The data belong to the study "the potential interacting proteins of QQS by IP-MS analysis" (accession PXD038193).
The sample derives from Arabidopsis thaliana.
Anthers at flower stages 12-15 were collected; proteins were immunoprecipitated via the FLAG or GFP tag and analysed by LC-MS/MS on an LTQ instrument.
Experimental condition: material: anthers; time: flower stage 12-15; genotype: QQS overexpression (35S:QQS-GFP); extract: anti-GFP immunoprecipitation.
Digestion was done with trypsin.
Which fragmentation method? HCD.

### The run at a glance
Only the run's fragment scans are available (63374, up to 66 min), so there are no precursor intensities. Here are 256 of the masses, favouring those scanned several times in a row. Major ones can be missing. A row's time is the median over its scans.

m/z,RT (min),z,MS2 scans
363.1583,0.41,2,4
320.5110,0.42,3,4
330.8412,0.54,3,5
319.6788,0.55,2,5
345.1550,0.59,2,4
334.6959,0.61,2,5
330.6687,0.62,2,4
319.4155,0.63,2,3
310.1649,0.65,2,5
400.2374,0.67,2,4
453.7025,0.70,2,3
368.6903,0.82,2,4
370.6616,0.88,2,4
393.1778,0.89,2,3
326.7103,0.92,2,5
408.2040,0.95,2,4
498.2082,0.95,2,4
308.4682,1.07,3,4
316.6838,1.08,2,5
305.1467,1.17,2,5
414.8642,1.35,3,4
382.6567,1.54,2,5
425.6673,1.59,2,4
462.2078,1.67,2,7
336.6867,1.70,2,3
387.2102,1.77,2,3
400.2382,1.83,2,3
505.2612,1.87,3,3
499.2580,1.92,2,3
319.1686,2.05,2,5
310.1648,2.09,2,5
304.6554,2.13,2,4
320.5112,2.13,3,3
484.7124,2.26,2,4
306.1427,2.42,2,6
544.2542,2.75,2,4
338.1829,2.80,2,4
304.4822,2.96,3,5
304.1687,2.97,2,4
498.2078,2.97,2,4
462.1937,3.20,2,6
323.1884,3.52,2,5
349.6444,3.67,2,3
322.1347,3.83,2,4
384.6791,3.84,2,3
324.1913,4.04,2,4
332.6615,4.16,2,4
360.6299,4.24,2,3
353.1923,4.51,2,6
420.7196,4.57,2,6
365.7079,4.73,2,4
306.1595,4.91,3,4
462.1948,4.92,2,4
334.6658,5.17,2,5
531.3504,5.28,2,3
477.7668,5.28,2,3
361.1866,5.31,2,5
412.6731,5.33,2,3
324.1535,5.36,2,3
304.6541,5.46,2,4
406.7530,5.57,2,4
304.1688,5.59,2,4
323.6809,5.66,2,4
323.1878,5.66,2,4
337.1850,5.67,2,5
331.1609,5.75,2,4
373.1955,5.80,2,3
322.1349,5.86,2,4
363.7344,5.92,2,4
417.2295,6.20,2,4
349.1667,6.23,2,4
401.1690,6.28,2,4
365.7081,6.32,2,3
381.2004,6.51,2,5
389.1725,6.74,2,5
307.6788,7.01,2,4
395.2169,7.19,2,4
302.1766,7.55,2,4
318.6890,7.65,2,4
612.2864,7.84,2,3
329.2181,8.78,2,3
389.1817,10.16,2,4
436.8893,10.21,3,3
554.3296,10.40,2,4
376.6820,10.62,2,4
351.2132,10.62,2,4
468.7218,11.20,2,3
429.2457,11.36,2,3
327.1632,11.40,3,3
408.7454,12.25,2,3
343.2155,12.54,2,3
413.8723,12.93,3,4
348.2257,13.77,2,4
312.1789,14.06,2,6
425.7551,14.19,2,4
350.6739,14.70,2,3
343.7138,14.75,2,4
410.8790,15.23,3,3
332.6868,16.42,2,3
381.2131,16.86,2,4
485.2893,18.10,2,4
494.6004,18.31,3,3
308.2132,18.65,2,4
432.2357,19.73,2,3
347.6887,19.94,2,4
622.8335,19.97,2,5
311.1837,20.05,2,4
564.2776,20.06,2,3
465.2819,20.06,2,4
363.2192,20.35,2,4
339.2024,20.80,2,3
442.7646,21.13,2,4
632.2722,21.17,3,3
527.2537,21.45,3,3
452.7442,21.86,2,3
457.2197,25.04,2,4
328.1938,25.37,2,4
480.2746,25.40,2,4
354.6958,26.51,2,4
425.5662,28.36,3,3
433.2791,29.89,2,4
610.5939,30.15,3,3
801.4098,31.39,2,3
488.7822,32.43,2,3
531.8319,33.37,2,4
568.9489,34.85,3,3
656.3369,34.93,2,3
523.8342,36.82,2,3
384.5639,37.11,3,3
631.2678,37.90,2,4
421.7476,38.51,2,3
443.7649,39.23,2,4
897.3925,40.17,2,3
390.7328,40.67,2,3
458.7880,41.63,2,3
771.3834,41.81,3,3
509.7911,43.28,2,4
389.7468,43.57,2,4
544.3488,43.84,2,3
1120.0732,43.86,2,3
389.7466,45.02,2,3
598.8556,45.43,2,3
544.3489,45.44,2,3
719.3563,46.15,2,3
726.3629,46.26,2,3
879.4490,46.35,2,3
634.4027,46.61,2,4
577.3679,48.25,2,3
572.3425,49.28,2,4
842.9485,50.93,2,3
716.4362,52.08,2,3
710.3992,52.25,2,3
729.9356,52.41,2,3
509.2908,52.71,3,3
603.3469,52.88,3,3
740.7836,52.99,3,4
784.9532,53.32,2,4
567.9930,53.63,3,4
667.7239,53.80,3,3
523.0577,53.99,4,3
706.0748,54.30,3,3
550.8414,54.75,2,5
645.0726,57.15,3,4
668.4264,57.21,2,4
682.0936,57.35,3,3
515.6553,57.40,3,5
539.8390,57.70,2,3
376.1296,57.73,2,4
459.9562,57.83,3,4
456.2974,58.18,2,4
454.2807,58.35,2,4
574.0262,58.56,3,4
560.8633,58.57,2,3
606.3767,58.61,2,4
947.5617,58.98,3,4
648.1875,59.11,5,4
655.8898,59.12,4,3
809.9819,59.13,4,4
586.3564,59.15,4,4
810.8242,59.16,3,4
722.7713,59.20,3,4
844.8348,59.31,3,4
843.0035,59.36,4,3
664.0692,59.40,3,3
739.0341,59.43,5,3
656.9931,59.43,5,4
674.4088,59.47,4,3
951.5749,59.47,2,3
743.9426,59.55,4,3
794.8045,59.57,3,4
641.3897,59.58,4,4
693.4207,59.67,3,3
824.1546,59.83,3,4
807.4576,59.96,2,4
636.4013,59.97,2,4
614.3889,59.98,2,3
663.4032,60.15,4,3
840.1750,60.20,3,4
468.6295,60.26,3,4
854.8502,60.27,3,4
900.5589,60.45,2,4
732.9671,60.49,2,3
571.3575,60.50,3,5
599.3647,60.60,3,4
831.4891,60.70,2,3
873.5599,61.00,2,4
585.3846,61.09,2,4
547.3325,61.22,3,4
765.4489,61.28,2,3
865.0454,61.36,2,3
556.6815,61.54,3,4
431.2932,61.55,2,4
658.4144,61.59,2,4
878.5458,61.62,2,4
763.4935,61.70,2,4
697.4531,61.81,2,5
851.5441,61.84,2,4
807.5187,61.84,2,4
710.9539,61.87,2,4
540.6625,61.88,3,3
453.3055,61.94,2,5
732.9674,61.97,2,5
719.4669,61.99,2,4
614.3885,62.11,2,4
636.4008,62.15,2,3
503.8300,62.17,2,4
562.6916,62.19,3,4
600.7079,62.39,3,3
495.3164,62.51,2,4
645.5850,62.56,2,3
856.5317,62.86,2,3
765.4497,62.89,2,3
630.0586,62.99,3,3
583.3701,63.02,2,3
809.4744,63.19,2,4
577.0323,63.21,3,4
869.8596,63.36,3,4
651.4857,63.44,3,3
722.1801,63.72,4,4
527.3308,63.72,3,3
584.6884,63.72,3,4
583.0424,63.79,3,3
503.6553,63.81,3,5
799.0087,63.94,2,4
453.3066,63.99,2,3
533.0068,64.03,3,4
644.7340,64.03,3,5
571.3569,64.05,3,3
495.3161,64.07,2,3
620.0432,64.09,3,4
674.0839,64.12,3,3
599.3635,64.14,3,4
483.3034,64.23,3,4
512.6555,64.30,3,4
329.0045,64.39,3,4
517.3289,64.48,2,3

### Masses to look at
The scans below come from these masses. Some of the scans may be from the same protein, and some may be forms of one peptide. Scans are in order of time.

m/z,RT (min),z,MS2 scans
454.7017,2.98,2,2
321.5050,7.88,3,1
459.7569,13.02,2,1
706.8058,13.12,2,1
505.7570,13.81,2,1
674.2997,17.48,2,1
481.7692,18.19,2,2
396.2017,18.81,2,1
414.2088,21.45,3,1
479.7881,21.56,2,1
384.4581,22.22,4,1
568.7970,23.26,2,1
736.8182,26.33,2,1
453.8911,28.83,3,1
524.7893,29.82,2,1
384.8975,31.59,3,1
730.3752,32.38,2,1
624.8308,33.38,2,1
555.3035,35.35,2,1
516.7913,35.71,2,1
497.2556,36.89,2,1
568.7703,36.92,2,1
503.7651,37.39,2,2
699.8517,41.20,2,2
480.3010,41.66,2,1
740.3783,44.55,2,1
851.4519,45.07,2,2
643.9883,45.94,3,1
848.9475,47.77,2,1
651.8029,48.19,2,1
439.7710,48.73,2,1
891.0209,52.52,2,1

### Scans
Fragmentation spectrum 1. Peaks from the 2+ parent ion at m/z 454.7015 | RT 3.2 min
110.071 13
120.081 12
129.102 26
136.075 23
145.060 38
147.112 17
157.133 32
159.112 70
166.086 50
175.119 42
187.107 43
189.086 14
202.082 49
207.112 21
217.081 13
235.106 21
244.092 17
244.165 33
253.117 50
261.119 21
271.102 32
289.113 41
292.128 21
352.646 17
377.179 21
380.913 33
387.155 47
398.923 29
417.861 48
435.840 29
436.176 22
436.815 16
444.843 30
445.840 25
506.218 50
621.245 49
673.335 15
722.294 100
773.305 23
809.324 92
Ion assignments:
y1 +R	175.119
y3 +SD	377.179
y4 +E	506.218
y5 +D	621.245
y6 +T	722.294
y7 +S	809.324
b2 +VS	187.107
y6-H2O²⁺	352.646
a2	159.112
Rank 1: VSTDESDR (confidence 99%)
Protein: Chaperone protein ClpC1, chloroplastic (CLPC1, Q9FI56)

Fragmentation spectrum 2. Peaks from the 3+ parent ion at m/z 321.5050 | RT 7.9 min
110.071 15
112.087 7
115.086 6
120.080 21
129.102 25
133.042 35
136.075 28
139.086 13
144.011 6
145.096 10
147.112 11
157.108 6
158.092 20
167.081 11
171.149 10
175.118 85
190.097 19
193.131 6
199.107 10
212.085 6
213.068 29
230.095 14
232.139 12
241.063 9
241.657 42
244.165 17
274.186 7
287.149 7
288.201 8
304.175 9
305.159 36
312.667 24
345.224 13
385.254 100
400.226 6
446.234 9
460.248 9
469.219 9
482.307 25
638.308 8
Ion assignments:
y1 +R	175.118
y2 +V	274.186
y3 +A	345.224
y4 +D	460.248
y7²⁺ +KNP	400.226
y1-H2O	157.108
y1-NH3	158.092
immonium R-NH3	112.087
immonium Y	136.075
Rank 1: YKNPDAVR (confidence 90%)
Protein: DNA-directed RNA polymerase II subunit 4 (NRPB4, O48890)

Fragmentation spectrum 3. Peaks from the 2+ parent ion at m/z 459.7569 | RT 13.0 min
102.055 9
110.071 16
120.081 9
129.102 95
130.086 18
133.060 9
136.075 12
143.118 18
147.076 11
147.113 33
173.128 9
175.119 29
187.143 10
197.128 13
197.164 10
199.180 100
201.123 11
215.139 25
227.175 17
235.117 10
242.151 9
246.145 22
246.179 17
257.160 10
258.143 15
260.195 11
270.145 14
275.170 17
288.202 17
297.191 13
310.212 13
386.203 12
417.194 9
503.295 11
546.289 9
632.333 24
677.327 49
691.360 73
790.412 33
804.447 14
Ion assignments:
y1 +R	175.119
y2 +I	288.202
y4 +EE	546.289
y5 +M	677.327
y6 +L	790.412
immonium E	102.055
Rank 1: KLMEEIR (confidence 98%)
Protein: Chaperone protein ClpC1, chloroplastic (CLPC1, Q9FI56) (or a close relative)

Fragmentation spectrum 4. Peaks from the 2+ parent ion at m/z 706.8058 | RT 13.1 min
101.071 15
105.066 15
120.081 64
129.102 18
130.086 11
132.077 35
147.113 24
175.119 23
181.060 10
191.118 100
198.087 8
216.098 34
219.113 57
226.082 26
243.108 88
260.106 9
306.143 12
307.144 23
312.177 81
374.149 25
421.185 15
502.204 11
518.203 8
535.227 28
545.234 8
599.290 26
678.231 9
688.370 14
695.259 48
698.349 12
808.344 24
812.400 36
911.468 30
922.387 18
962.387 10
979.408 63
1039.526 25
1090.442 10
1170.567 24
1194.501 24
Ion assignments:
y1 +K	147.113
y2 +C[Carbamidomethyl]	307.144
y3 +N	421.185
y4 +N	535.227
y5 +C[Carbamidomethyl]	695.259
y6 +L	808.344
y7 +N	922.387
y8 +G	979.408
y10 +SQ	1194.501
b2 +AF	219.113
b3 +S	306.143
y1-H2O	129.102
y1-NH3	130.086
y4-NH3	518.203
y5-NH3	678.231
y8-NH3	962.387
y9-NH3	1090.442
a2	191.118
int. SQ-H2O	198.087
int. SQ	216.098
int. NLC[Carbamidomethyl]N	502.204
immonium Q	101.071
immonium F	120.081
Rank 1: AFSQGNLC[Carbamidomethyl]NNC[Carbamidomethyl]K (confidence 99%)
Protein: F10A5.22 (Q9LQZ9)

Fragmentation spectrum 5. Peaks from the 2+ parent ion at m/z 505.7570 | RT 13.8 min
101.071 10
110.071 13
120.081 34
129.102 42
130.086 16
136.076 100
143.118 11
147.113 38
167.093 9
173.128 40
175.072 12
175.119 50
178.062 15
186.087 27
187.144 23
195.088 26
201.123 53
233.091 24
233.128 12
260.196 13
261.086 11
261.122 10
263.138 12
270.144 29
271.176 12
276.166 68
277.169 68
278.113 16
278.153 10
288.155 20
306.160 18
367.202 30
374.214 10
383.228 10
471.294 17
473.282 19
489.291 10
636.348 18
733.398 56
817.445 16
Ion assignments:
y1 +R	175.119
y3 +QA	374.214
y4 +V	473.282
y5 +Y	636.348
y6 +P	733.398
y6²⁺	367.202
b2 +YN	278.113
b2-NH3	261.086
immonium Q	101.071
immonium Y	136.076
Rank 1: YNPYVQAR (confidence 90%)
Protein: Elongator complex protein 3 (HAG3, Q93ZR1)

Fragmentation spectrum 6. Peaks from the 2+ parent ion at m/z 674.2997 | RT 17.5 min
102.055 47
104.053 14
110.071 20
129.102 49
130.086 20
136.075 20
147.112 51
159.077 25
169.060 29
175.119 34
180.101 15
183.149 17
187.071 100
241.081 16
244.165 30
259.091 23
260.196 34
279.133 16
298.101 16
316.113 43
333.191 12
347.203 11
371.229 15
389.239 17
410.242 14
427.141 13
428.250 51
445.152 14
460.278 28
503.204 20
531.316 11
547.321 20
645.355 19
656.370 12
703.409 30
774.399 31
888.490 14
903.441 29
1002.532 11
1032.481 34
Ion assignments:
y1 +K	147.112
y2 +L	260.196
y3 +E	389.239
y4 +A	460.278
y5 +A	531.316
y6 +N	645.355
y7 +E	774.399
y8 +E	903.441
y9 +E	1032.481
b2 +[Acetyl]-SG	187.071
b3 +E	316.113
b4 +E	445.152
y1-H2O	129.102
y1-NH3	130.086
y3-H2O	371.229
b2-H2O	169.060
b3-H2O	298.101
b4-H2O	427.141
a1	102.055
a2	159.077
int. EE-H2O	241.081
int. EE	259.091
Rank 1: [Acetyl]-SGEEEENAAELK (confidence 99%)
Protein: DNA-directed RNA polymerase II subunit 4 (NRPB4, O48890)

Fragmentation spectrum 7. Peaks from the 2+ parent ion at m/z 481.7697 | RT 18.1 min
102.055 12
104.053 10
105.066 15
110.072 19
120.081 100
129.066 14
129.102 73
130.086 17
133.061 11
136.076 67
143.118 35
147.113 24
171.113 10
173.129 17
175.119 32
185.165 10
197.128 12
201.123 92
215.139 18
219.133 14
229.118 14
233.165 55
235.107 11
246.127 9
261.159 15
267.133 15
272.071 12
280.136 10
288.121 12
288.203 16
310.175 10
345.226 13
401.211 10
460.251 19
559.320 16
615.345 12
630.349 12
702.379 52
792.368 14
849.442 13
Ion assignments:
y1 +K	147.113
y7	615.345
y8 +S	702.379
y9 +F	849.442
b2 +IF	261.159
y1-H2O	129.102
y1-NH3	130.086
a2	233.165
immonium F	120.081
Rank 1: IFSGPTGVGK (confidence 85%)
Protein: Chaperone protein ClpC1, chloroplastic (CLPC1, Q9FI56) (or a close relative)

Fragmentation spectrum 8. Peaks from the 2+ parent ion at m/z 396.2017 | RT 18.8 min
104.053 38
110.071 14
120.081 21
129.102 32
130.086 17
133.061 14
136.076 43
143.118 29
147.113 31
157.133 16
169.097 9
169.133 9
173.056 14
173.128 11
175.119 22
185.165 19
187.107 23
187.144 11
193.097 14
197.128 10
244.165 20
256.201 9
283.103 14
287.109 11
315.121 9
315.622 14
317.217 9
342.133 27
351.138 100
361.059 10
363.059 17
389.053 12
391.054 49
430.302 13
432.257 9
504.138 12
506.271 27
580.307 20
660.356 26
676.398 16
Ion assignments:
y1 +K	147.113
y3 +GL	317.217
y4 +L	430.302
y6 +DD	660.356
y1-H2O	129.102
y1-NH3	130.086
immonium M	104.053
Rank 1: MDDLGLK (confidence 95%)
Protein: Elongator complex protein 3 (HAG3, Q93ZR1)

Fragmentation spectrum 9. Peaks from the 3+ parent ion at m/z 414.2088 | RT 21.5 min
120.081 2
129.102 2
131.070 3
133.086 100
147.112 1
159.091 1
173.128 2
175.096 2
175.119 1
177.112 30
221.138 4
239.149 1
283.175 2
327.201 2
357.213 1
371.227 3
Ion assignments:
y1 +R	175.119
Rank 1: LDGMELAQHAR (confidence 60%)
Protein: hypothetical protein (AT9943_LOCUS12726, A0A7G2ERH4), if the peptide is right

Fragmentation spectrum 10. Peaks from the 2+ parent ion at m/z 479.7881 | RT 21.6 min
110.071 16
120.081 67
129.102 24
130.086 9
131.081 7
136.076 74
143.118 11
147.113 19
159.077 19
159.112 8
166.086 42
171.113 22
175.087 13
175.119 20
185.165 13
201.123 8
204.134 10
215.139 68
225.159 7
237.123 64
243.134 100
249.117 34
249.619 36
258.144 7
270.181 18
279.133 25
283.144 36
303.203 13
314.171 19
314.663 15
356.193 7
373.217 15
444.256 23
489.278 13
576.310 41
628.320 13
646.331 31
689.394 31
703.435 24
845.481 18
Ion assignments:
y1 +R	175.119
y5	489.278
y6 +S	576.310
y7 +I	689.394
y9 +GV	845.481
b2 +IG	171.113
b3 +V	270.181
a2	143.118
Rank 1: IGVISGVGTR (confidence 99%)
Protein: Elongator complex protein 3 (HAG3, Q93ZR1)

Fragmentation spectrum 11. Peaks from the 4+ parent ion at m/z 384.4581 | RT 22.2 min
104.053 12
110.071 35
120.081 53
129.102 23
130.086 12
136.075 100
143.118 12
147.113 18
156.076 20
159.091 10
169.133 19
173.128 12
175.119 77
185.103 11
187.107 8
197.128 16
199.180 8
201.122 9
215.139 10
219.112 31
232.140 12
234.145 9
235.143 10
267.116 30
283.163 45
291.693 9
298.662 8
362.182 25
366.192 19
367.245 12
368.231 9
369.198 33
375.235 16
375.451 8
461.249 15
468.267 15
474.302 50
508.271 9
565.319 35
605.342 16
Ion assignments:
y1 +R	175.119
y2 +G	232.140
y3 +H	369.198
y3²⁺	185.103
y4 +V	468.267
y5 +P	565.319
y5²⁺	283.163
b3-H2O	362.182
b4-H2O	461.249
a2	215.139
int. VP-CO	169.133
int. VP	197.128
immonium H	110.071
immonium Y	136.075
Rank 1: ELHVYGTAVPVHGR (confidence 90%)
Protein: Elongator complex protein 3 (HAG3, Q93ZR1)

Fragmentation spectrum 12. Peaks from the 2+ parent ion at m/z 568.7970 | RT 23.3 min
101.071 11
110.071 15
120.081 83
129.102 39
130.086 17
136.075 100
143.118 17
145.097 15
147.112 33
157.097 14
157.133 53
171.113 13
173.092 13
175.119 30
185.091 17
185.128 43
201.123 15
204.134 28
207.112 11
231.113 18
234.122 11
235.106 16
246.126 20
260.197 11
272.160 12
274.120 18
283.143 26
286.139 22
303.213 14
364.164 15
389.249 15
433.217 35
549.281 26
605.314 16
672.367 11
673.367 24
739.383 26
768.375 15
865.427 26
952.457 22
Ion assignments:
y1 +K	147.112
y2 +L	260.197
y5 +SEE	605.314
y6 +Y	768.375
y7 +P	865.427
y7²⁺	433.217
y8 +S	952.457
b2 +AL	185.128
b3 +S	272.160
y1-H2O	129.102
y1-NH3	130.086
a2	157.133
immonium Y	136.075
Rank 1: ALSPYSEELK (confidence 99%)
Protein: Phototropic-responsive NPH3 family protein NPY5 (NPY5, Q0WL52)

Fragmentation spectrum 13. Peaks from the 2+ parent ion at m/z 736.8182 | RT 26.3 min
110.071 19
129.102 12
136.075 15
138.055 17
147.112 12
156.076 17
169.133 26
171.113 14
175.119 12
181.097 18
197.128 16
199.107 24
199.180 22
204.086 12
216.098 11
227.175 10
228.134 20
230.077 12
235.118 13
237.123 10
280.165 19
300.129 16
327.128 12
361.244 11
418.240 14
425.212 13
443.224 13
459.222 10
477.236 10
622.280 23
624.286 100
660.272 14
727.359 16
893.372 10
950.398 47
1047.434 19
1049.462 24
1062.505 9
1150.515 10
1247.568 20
Ion assignments:
y1 +H	156.076
y3 +SG	300.129
y6 +C[Carbamidomethyl]SI	660.272
y9 +C[Carbamidomethyl]NI	1047.434
y11²⁺ +PV	622.280
b2 +ND	230.077
b3 +P	327.128
immonium H	110.071
Rank 1: NDPVC[Carbamidomethyl]NIC[Carbamidomethyl]SISGH (confidence 99%)
Protein: F10A5.22 (Q9LQZ9)

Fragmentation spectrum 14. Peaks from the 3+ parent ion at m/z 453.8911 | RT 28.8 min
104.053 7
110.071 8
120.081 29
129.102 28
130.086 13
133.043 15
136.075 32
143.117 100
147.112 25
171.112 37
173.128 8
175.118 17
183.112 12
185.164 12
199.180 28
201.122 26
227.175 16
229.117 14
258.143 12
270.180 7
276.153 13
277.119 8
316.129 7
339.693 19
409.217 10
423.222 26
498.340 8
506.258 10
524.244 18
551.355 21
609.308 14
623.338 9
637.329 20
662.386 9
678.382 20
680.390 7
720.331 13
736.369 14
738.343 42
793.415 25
Ion assignments:
y1 +K	147.112
y2 +E	276.153
y3 +F	423.222
y5 +SL	623.338
b4	506.258
y1-H2O	129.102
y1-NH3	130.086
y2-H2O	258.143
immonium F	120.081
immonium C(cam)	133.043
immonium Y	136.075
Rank 1: KVDYAC[Carbamidomethyl]SLFEK (confidence 99%)
Protein: Large ribosomal subunit protein uL3y (ARP2, P22738)

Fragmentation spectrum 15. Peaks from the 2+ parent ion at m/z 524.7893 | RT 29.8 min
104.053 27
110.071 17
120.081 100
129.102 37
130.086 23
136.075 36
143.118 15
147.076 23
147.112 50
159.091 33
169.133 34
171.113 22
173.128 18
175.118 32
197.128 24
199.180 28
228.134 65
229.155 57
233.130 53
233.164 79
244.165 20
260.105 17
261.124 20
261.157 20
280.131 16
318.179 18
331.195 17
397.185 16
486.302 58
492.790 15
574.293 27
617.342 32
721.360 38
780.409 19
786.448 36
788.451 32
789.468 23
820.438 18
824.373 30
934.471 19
Ion assignments:
y1 +K	147.112
y7	788.451
b2 +M[Oxidation]L	261.124
y1-H2O	129.102
y1-NH3	130.086
y2-NH3	229.155
b2-CH4SO	197.128
a2	233.130
precursor-CH4SO²⁺	492.790
immonium M	104.053
Rank 1: M[Oxidation]LNDLSLVK (confidence 90%)
Protein: DNA-directed RNA polymerase II subunit 4 (NRPB4, O48890)

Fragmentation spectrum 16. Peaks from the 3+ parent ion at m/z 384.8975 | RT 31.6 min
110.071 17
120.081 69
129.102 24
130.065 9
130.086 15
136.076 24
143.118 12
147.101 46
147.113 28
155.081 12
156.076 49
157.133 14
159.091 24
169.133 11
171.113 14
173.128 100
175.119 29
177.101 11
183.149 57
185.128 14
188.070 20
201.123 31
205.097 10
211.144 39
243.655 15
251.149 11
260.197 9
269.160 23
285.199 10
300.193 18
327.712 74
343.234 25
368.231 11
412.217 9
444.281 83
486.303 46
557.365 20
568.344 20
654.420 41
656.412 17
Ion assignments:
y1 +K	147.113
y3 +PV	343.234
b4	412.217
y1-H2O	129.102
y1-NH3	130.086
immonium W	159.091
Rank 1: KGEPVWIPVK (confidence 90%)
Protein: Wax ester synthase/diacylglycerol acyltransferase 1 (WSD1, Q93ZR6)

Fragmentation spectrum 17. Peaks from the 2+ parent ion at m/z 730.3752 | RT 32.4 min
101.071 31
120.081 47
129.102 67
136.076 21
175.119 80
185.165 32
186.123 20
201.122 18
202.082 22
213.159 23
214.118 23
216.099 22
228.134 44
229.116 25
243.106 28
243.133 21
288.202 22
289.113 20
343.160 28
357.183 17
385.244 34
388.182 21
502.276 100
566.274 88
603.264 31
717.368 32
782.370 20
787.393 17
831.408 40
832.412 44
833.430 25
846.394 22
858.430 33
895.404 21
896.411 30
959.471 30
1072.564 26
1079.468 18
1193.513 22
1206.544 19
Ion assignments:
y1 +R	175.119
y7	846.394
y8 +L	959.471
y9 +L	1072.564
b3 +SSN	289.113
b4 +V	388.182
y3-H2O	357.183
Rank 1: SSNVLLDENLEAR (confidence 80%)

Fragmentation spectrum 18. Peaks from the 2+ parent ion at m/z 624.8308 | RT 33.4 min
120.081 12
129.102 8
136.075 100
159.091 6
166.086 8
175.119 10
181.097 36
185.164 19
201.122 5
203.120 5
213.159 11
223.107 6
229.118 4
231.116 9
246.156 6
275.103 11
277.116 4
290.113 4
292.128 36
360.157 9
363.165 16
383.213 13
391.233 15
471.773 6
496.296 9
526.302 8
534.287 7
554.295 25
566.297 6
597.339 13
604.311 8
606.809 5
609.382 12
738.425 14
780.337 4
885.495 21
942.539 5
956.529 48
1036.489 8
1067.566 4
Ion assignments:
y1 +R	175.119
y2 +A	246.156
y3 +H	383.213
y4 +I	496.296
y5 +L	609.382
y6 +E	738.425
y7 +F	885.495
y8 +A	956.529
b2 +YQ	292.128
b3 +A	363.165
y9-NH3	1067.566
y9-NH3²⁺	534.287
b2-NH3	275.103
int. FE	277.116
immonium F	120.081
immonium Y	136.075
Rank 1: YQAFELIHAR as its M+1 isotope (confidence 90%)
Protein: Chlorophyll a-b binding protein CP26, chloroplastic (LHCB5, Q9XF89)

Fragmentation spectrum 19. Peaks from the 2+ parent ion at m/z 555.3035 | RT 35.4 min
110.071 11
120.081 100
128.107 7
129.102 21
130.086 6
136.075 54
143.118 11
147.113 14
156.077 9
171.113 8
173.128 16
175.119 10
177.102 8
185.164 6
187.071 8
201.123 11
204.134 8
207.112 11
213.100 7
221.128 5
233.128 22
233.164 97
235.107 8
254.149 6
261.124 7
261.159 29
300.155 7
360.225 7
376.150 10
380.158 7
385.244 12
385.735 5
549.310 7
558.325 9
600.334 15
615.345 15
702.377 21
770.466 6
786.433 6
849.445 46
Compared with scan 7, this peptide measures about 147.07 Da heavier. Shared peaks include that scan's y1, y7, y8 and y9.
Ion assignments:
y1 +K	147.113
y2 +G	204.134
y4 +GV	360.225
y6 +PT	558.325
y7 +G	615.345
y8 +S	702.377
y9 +F	849.445
b2 +FI	261.159
y1-H2O	129.102
y1-NH3	130.086
a2	233.164
int. FS-CO	207.112
int. FS	235.107
immonium F	120.081
Rank 1: FIFSGPTGVGK (confidence 99%)
Protein: Chaperone protein ClpC1, chloroplastic (CLPC1, Q9FI56) (or a close relative)

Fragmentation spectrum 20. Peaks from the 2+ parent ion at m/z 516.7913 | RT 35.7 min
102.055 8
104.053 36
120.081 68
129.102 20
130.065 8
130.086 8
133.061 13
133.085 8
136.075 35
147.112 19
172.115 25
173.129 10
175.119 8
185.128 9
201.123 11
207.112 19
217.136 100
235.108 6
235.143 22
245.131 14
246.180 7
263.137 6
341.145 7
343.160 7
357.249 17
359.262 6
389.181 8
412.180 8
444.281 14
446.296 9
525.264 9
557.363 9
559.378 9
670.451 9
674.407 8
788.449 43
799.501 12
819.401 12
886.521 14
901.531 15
Relative to scan 15, the neutral mass is about 16.00 Da lighter. Recurring here: scan 15's y1 and y7. Shifted by that mass: that scan's b2 to 245.131.
Ion assignments:
y1 +K	147.112
y2 +V	246.180
y3 +L	359.262
y4 +S	446.296
y5 +L	559.378
y6 +D	674.407
y7 +N	788.449
y8 +L	901.531
b2 +ML	245.131
y1-H2O	129.102
y1-NH3	130.086
a2	217.136
int. LS-CO	173.129
int. LS	201.123
int. LND	343.160
immonium M	104.053
Rank 1: MLNDLSLVK (confidence 99%)
Protein: DNA-directed RNA polymerase II subunit 4 (NRPB4, O48890)
Looks chimeric with: FSELISPIK (2+), giving b2 235.108, y3 357.249, y4 444.281, y5 557.363, y6 670.451, y8 886.521

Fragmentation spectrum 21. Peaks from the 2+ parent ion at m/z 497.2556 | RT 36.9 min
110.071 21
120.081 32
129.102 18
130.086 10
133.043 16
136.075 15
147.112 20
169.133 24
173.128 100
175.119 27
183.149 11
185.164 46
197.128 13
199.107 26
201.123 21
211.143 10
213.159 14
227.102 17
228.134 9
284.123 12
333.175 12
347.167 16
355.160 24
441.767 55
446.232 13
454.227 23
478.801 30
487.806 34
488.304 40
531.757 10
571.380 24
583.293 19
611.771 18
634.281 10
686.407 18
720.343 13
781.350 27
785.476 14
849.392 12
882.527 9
Ion assignments:
y1 +K	147.112
y3 +GE	333.175
y5 +WD	634.281
y6 +F	781.350
b2 +VL	213.159
y1-H2O	129.102
y1-NH3	130.086
a2	185.164
immonium F	120.081
Rank 1: VLFWDGEK (confidence 98%)
Protein: Replication factor C subunit 1 (AT9943_LOCUS19747, A0A7G2FCM3)
Looks chimeric with: SIPEGAVIC[Carbamidomethyl]NVEHHVGDR (4+), giving y1 175.119, b2 201.123, y3 347.167, y4 446.232, y5 583.293, y7 849.392

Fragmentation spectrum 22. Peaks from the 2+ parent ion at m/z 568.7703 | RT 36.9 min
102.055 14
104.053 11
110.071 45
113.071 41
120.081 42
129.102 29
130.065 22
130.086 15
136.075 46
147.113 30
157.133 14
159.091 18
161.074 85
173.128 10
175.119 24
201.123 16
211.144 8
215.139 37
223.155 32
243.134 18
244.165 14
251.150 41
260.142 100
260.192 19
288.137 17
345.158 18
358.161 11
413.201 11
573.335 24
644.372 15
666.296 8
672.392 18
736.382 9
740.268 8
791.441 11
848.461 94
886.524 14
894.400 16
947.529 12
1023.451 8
Ion assignments:
y1 +K	147.113
y6	666.296
y8 +DL	894.400
y9 +E	1023.451
b2 +IE	243.134
b3 +D	358.161
y1-H2O	129.102
y1-NH3	130.086
y2-NH3	201.123
a2	215.139
immonium E	102.055
immonium M	104.053
Rank 1: IEDLADMMAK (confidence 99%)
Protein: Wax ester synthase/diacylglycerol acyltransferase 1 (WSD1, Q93ZR6)

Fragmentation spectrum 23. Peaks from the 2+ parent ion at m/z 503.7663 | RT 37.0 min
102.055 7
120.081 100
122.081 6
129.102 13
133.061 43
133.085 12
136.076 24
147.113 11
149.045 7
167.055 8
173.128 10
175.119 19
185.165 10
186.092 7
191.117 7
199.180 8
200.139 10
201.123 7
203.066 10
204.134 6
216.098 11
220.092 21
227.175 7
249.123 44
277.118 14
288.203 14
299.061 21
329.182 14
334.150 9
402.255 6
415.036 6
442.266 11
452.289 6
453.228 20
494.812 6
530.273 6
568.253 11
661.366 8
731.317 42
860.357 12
Ion assignments:
y1 +N	133.061
y2 +S	220.092
b2 +NT	216.098
b3 +L	329.182
b4 +L	442.266
y2-NH3	203.066
Rank 1: NTLLIMTSN (confidence 99%)
Protein: Chaperone protein ClpC1, chloroplastic (CLPC1, Q9FI56) (or a close relative)

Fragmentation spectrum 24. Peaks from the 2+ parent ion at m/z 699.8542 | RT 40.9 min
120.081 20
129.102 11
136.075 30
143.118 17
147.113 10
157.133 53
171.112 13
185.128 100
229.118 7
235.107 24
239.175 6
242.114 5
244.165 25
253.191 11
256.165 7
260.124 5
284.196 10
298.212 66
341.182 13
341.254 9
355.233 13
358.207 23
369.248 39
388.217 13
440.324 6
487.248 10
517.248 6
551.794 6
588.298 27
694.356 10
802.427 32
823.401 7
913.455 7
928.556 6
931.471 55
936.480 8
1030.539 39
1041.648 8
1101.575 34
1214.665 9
Ion assignments:
y1 +K	147.113
y6	694.356
y7 +E	823.401
y8 +L	936.480
b2 +LG	171.112
y1-H2O	129.102
a2	143.118
immonium Y	136.075
Rank 1: LGYELEGPYMVK (confidence 90%)
Protein: Elongator complex protein 3 (HAG3, Q93ZR1)

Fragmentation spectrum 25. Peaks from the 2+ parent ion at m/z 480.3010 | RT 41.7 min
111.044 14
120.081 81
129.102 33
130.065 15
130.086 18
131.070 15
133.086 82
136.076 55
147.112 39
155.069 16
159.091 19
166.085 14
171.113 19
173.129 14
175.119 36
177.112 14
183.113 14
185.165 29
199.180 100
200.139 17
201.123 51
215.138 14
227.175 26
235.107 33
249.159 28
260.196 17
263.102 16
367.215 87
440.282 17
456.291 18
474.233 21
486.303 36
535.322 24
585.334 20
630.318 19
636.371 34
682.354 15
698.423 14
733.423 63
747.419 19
Ion assignments:
y1 +K	147.112
y2 +L	260.196
y4 +FQ	535.322
y5 +T	636.371
y6 +P	733.423
y6²⁺	367.215
b2 +LL	227.175
y1-H2O	129.102
y1-NH3	130.086
a2	199.180
int. PTFQ	474.233
immonium F	120.081
Rank 1: LLPTFQLK (confidence 99%)
Protein: tRNA (guanine(10)-N(2))-methyltransferase (At3g26410, A0A5S9XFT6)

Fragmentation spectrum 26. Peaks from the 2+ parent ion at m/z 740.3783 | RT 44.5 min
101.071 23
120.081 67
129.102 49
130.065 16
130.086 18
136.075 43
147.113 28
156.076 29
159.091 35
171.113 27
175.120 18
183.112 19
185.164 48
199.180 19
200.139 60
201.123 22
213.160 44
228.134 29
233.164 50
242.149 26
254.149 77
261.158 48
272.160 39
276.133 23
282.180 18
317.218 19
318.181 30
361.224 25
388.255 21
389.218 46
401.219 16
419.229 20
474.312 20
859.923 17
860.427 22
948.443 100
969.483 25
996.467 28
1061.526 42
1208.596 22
Ion assignments:
y1 +K	147.113
y3 +GL	317.218
y4 +A	388.255
y9	948.443
y10 +L	1061.526
y11 +F	1208.596
b3 +ASI	272.160
b4 +F	419.229
y1-H2O	129.102
y1-NH3	130.086
b3-H2O	254.149
b4-H2O	401.219
int. VAG	228.134
int. AGL	242.149
int. FLG	318.181
immonium F	120.081
Rank 1: ASIFLGC[Carbamidomethyl]DEVAGLK (confidence 90%)
Protein: Phototropic-responsive NPH3 family protein NPY5 (NPY5, Q0WL52)

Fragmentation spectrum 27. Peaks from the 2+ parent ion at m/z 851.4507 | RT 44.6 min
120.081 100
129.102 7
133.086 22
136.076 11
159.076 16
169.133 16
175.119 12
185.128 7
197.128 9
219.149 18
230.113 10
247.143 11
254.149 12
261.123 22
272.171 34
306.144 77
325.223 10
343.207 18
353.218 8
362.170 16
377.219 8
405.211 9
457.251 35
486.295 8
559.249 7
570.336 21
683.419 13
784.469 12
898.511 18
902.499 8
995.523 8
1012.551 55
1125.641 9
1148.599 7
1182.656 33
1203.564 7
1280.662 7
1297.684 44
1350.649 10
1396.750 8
Ion assignments:
y1 +R	175.119
y2 +P	272.171
y3 +A	343.207
y4 +N	457.251
y5 +I	570.336
y6 +L	683.419
y7 +T	784.469
y8 +N	898.511
y9 +N	1012.551
y10 +I	1125.641
y11 +G	1182.656
y12 +D	1297.684
y13 +V	1396.750
b2 +SA	159.076
b3 +F	306.144
b4 +V	405.211
y9-NH3	995.523
y12-NH3	1280.662
b6-H2O	559.249
a4	377.219
int. FV-CO	219.149
int. FV	247.143
int. FVD	362.170
immonium F	120.081
Rank 1: SAFVDGINNTLINAPR (confidence 99%)
Protein: Wax ester synthase/diacylglycerol acyltransferase 1 (WSD1, Q93ZR6)

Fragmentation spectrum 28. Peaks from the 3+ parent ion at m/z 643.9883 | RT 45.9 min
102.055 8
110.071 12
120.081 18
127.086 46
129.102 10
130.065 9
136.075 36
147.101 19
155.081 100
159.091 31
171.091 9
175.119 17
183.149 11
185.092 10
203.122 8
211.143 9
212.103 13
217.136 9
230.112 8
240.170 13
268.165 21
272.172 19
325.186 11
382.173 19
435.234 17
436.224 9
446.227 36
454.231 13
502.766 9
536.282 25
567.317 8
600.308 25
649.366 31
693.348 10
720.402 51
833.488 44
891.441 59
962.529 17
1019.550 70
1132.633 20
Ion assignments:
y1 +R	175.119
y5	600.308
y8 +PGH	891.441
y8²⁺	446.227
y9²⁺ +L	502.766
y12²⁺ +FAY	693.348
b3 +AGT	230.112
b3-H2O	212.103
int. FAY	382.173
immonium H	110.071
immonium F	120.081
immonium Y	136.075
Rank 1: AGTTDVFAYLPGHPDNVR (confidence 90%)
Protein: Replication factor C subunit 1 (AT9943_LOCUS19747, A0A7G2FCM3)
Looks chimeric with: GPLGELALTYPR (2+), giving b2 155.081, b3 268.165, y2 272.172, b4 325.186, y3 435.234, b5 454.231, y4 536.282, y5 649.366, y6 720.402, y7 833.488, y8 962.529, y9 1019.550, y10 1132.633

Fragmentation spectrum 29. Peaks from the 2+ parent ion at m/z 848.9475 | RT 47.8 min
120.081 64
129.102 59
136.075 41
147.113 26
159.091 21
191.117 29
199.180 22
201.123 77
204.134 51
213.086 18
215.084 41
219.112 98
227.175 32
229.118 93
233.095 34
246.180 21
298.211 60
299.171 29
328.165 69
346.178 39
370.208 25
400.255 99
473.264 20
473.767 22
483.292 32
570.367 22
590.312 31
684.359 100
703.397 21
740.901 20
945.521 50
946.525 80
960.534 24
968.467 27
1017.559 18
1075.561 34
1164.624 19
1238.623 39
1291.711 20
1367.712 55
Ion assignments:
y1 +K	147.113
y2 +V	246.180
y6	590.312
y7 +L	703.397
y10 +GTV	960.534
y11 +D	1075.561
y12 +Y	1238.623
b2 +MT	233.095
b3 +I	346.178
y1-H2O	129.102
b2-H2O	215.084
b3-H2O	328.165
immonium Y	136.075
Rank 1: MTILYDGTVLGSAEVK (confidence 99%)
Protein: hypothetical protein (AT9943_LOCUS12726, A0A7G2ERH4)

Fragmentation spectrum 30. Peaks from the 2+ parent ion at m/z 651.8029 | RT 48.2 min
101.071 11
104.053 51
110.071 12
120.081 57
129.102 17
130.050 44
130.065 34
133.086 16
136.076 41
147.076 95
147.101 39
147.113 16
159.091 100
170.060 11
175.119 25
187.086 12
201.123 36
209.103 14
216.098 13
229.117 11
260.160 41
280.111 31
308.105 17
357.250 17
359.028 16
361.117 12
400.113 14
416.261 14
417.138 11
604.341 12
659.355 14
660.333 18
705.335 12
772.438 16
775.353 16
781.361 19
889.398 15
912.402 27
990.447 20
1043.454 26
Ion assignments:
y1 +Q	147.076
y2 +L	260.160
b2 +AH	209.103
b7	781.361
b8 +M	912.402
y1-NH3	130.050
immonium Q	101.071
immonium M	104.053
immonium H	110.071
immonium F	120.081
Rank 1: AHPDVFNMMLQ (confidence 99%)
Protein: Chaperone protein ClpC1, chloroplastic (CLPC1, Q9FI56) (or a close relative)

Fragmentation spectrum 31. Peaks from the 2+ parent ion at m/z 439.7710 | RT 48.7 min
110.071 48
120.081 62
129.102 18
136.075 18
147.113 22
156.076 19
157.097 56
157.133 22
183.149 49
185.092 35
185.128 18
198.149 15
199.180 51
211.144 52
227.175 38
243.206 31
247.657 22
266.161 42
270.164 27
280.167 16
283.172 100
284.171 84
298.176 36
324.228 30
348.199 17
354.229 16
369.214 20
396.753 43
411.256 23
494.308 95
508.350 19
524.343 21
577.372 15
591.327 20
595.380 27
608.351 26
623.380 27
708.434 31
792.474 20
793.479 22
Ion assignments: none made
Rank 1: unassigned
Several fragments fit a peptide of similar m/z: SPLLLALNPIHK (3+), giving y1 147.113, b2 185.092, y2 284.171, b3 298.176, y4 494.308, b5 524.343, b6 595.380, y5 608.351, y7 792.474

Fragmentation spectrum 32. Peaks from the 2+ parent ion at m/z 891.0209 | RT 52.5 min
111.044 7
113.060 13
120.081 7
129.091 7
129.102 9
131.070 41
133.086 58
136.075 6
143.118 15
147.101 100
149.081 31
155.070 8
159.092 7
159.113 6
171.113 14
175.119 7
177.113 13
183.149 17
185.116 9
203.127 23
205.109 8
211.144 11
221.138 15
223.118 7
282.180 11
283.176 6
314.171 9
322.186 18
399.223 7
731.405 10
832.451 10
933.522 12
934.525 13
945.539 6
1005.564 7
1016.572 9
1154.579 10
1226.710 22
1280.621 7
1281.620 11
Ion assignments: none made
Rank 1: no confident match
Several fragments fit a peptide of similar m/z: GFEKPSPIQEESIPIALTGSDILAR (3+), giving y1 175.119, y7 731.405, y8 832.451, y9 945.539, y10 1016.572, y12 1226.710

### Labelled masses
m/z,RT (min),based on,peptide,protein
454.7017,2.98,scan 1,VSTDESDR,CLPC1
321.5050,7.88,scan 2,YKNPDAVR,NRPB4
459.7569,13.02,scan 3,KLMEEIR,CLPC1 (or a close relative)
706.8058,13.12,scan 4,AFSQGNLC[Carbamidomethyl]NNC[Carbamidomethyl]K,F10A5.22 (Q9LQZ9)
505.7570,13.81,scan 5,YNPYVQAR,HAG3
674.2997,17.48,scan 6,[Acetyl]-SGEEEENAAELK,NRPB4
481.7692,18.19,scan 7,IFSGPTGVGK,CLPC1 (or a close relative)
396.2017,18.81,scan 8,MDDLGLK,HAG3
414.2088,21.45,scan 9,LDGMELAQHAR (uncertain),"hypothetical protein (A0A7G2ERH4), if the peptide is right"
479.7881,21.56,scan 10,IGVISGVGTR,HAG3
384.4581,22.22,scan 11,ELHVYGTAVPVHGR,HAG3
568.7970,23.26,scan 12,ALSPYSEELK,NPY5
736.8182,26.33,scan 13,NDPVC[Carbamidomethyl]NIC[Carbamidomethyl]SISGH,F10A5.22 (Q9LQZ9)
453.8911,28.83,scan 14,KVDYAC[Carbamidomethyl]SLFEK,ARP2
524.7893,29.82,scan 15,M[Oxidation]LNDLSLVK,NRPB4
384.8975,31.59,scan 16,KGEPVWIPVK,WSD1
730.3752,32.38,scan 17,SSNVLLDENLEAR (uncertain),-
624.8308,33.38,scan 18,YQAFELIHAR as its M+1 isotope,LHCB5
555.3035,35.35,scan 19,FIFSGPTGVGK,CLPC1 (or a close relative)
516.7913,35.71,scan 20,MLNDLSLVK,NRPB4
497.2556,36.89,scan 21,VLFWDGEK,Replication factor C subunit 1 (A0A7G2FCM3)
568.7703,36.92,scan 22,IEDLADMMAK,WSD1
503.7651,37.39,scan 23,NTLLIMTSN,CLPC1 (or a close relative)
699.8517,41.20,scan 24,LGYELEGPYMVK,HAG3
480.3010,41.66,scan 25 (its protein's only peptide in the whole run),LLPTFQLK,tRNA (guanine(10)-N(2))-methyltransferase (A0A5S9XFT6) (rests on one peptide)
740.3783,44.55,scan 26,ASIFLGC[Carbamidomethyl]DEVAGLK,NPY5
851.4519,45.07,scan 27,SAFVDGINNTLINAPR,WSD1
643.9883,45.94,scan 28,AGTTDVFAYLPGHPDNVR,Replication factor C subunit 1 (A0A7G2FCM3)
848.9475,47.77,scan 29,MTILYDGTVLGSAEVK,hypothetical protein (A0A7G2ERH4)
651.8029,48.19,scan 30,AHPDVFNMMLQ,CLPC1 (or a close relative)
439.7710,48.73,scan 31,not assigned,-
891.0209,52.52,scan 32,not assigned,-

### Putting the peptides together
- Scans 1, 3, 7, 19, 23 and 30: 6 peptides of Chaperone protein ClpC1, chloroplastic (CLPC1, Q9FI56). These scans cover residues 357-363, 591-598, 641-651, 722-732 and 751-759 of its 929 residues. 5 of the peptides could also come from a close relative.
- Scans 2, 6, 15 and 20: 3 peptides of DNA-directed RNA polymerase II subunit 4 (NRPB4, O48890). These scans cover residues 2-13, 68-75 and 127-135 of its 138 residues.
- Scans 4 and 13: 2 peptides of F10A5.22 (Q9LQZ9). These scans cover residues 58-69 and 182-194 of its 265 residues.
- Scans 5, 8, 10, 11 and 24: 5 peptides of Elongator complex protein 3 (HAG3, Q93ZR1). These scans cover residues 160-167, 409-415, 492-505, 536-545 and 551-562 of its 565 residues.
- Scans 12 and 26: 2 peptides of Phototropic-responsive NPH3 family protein NPY5 (NPY5, Q0WL52). These scans cover residues 160-169 and 304-317 of its 580 residues.
- Scans 16, 22 and 27: 3 peptides of Wax ester synthase/diacylglycerol acyltransferase 1 (WSD1, Q93ZR6). These scans cover residues 46-61, 73-82 and 309-318 of its 481 residues.
- Scans 21 and 28: 2 peptides of Replication factor C subunit 1 (AT9943_LOCUS19747, A0A7G2FCM3). These scans cover residues 97-104 and 274-291 of its 1341 residues.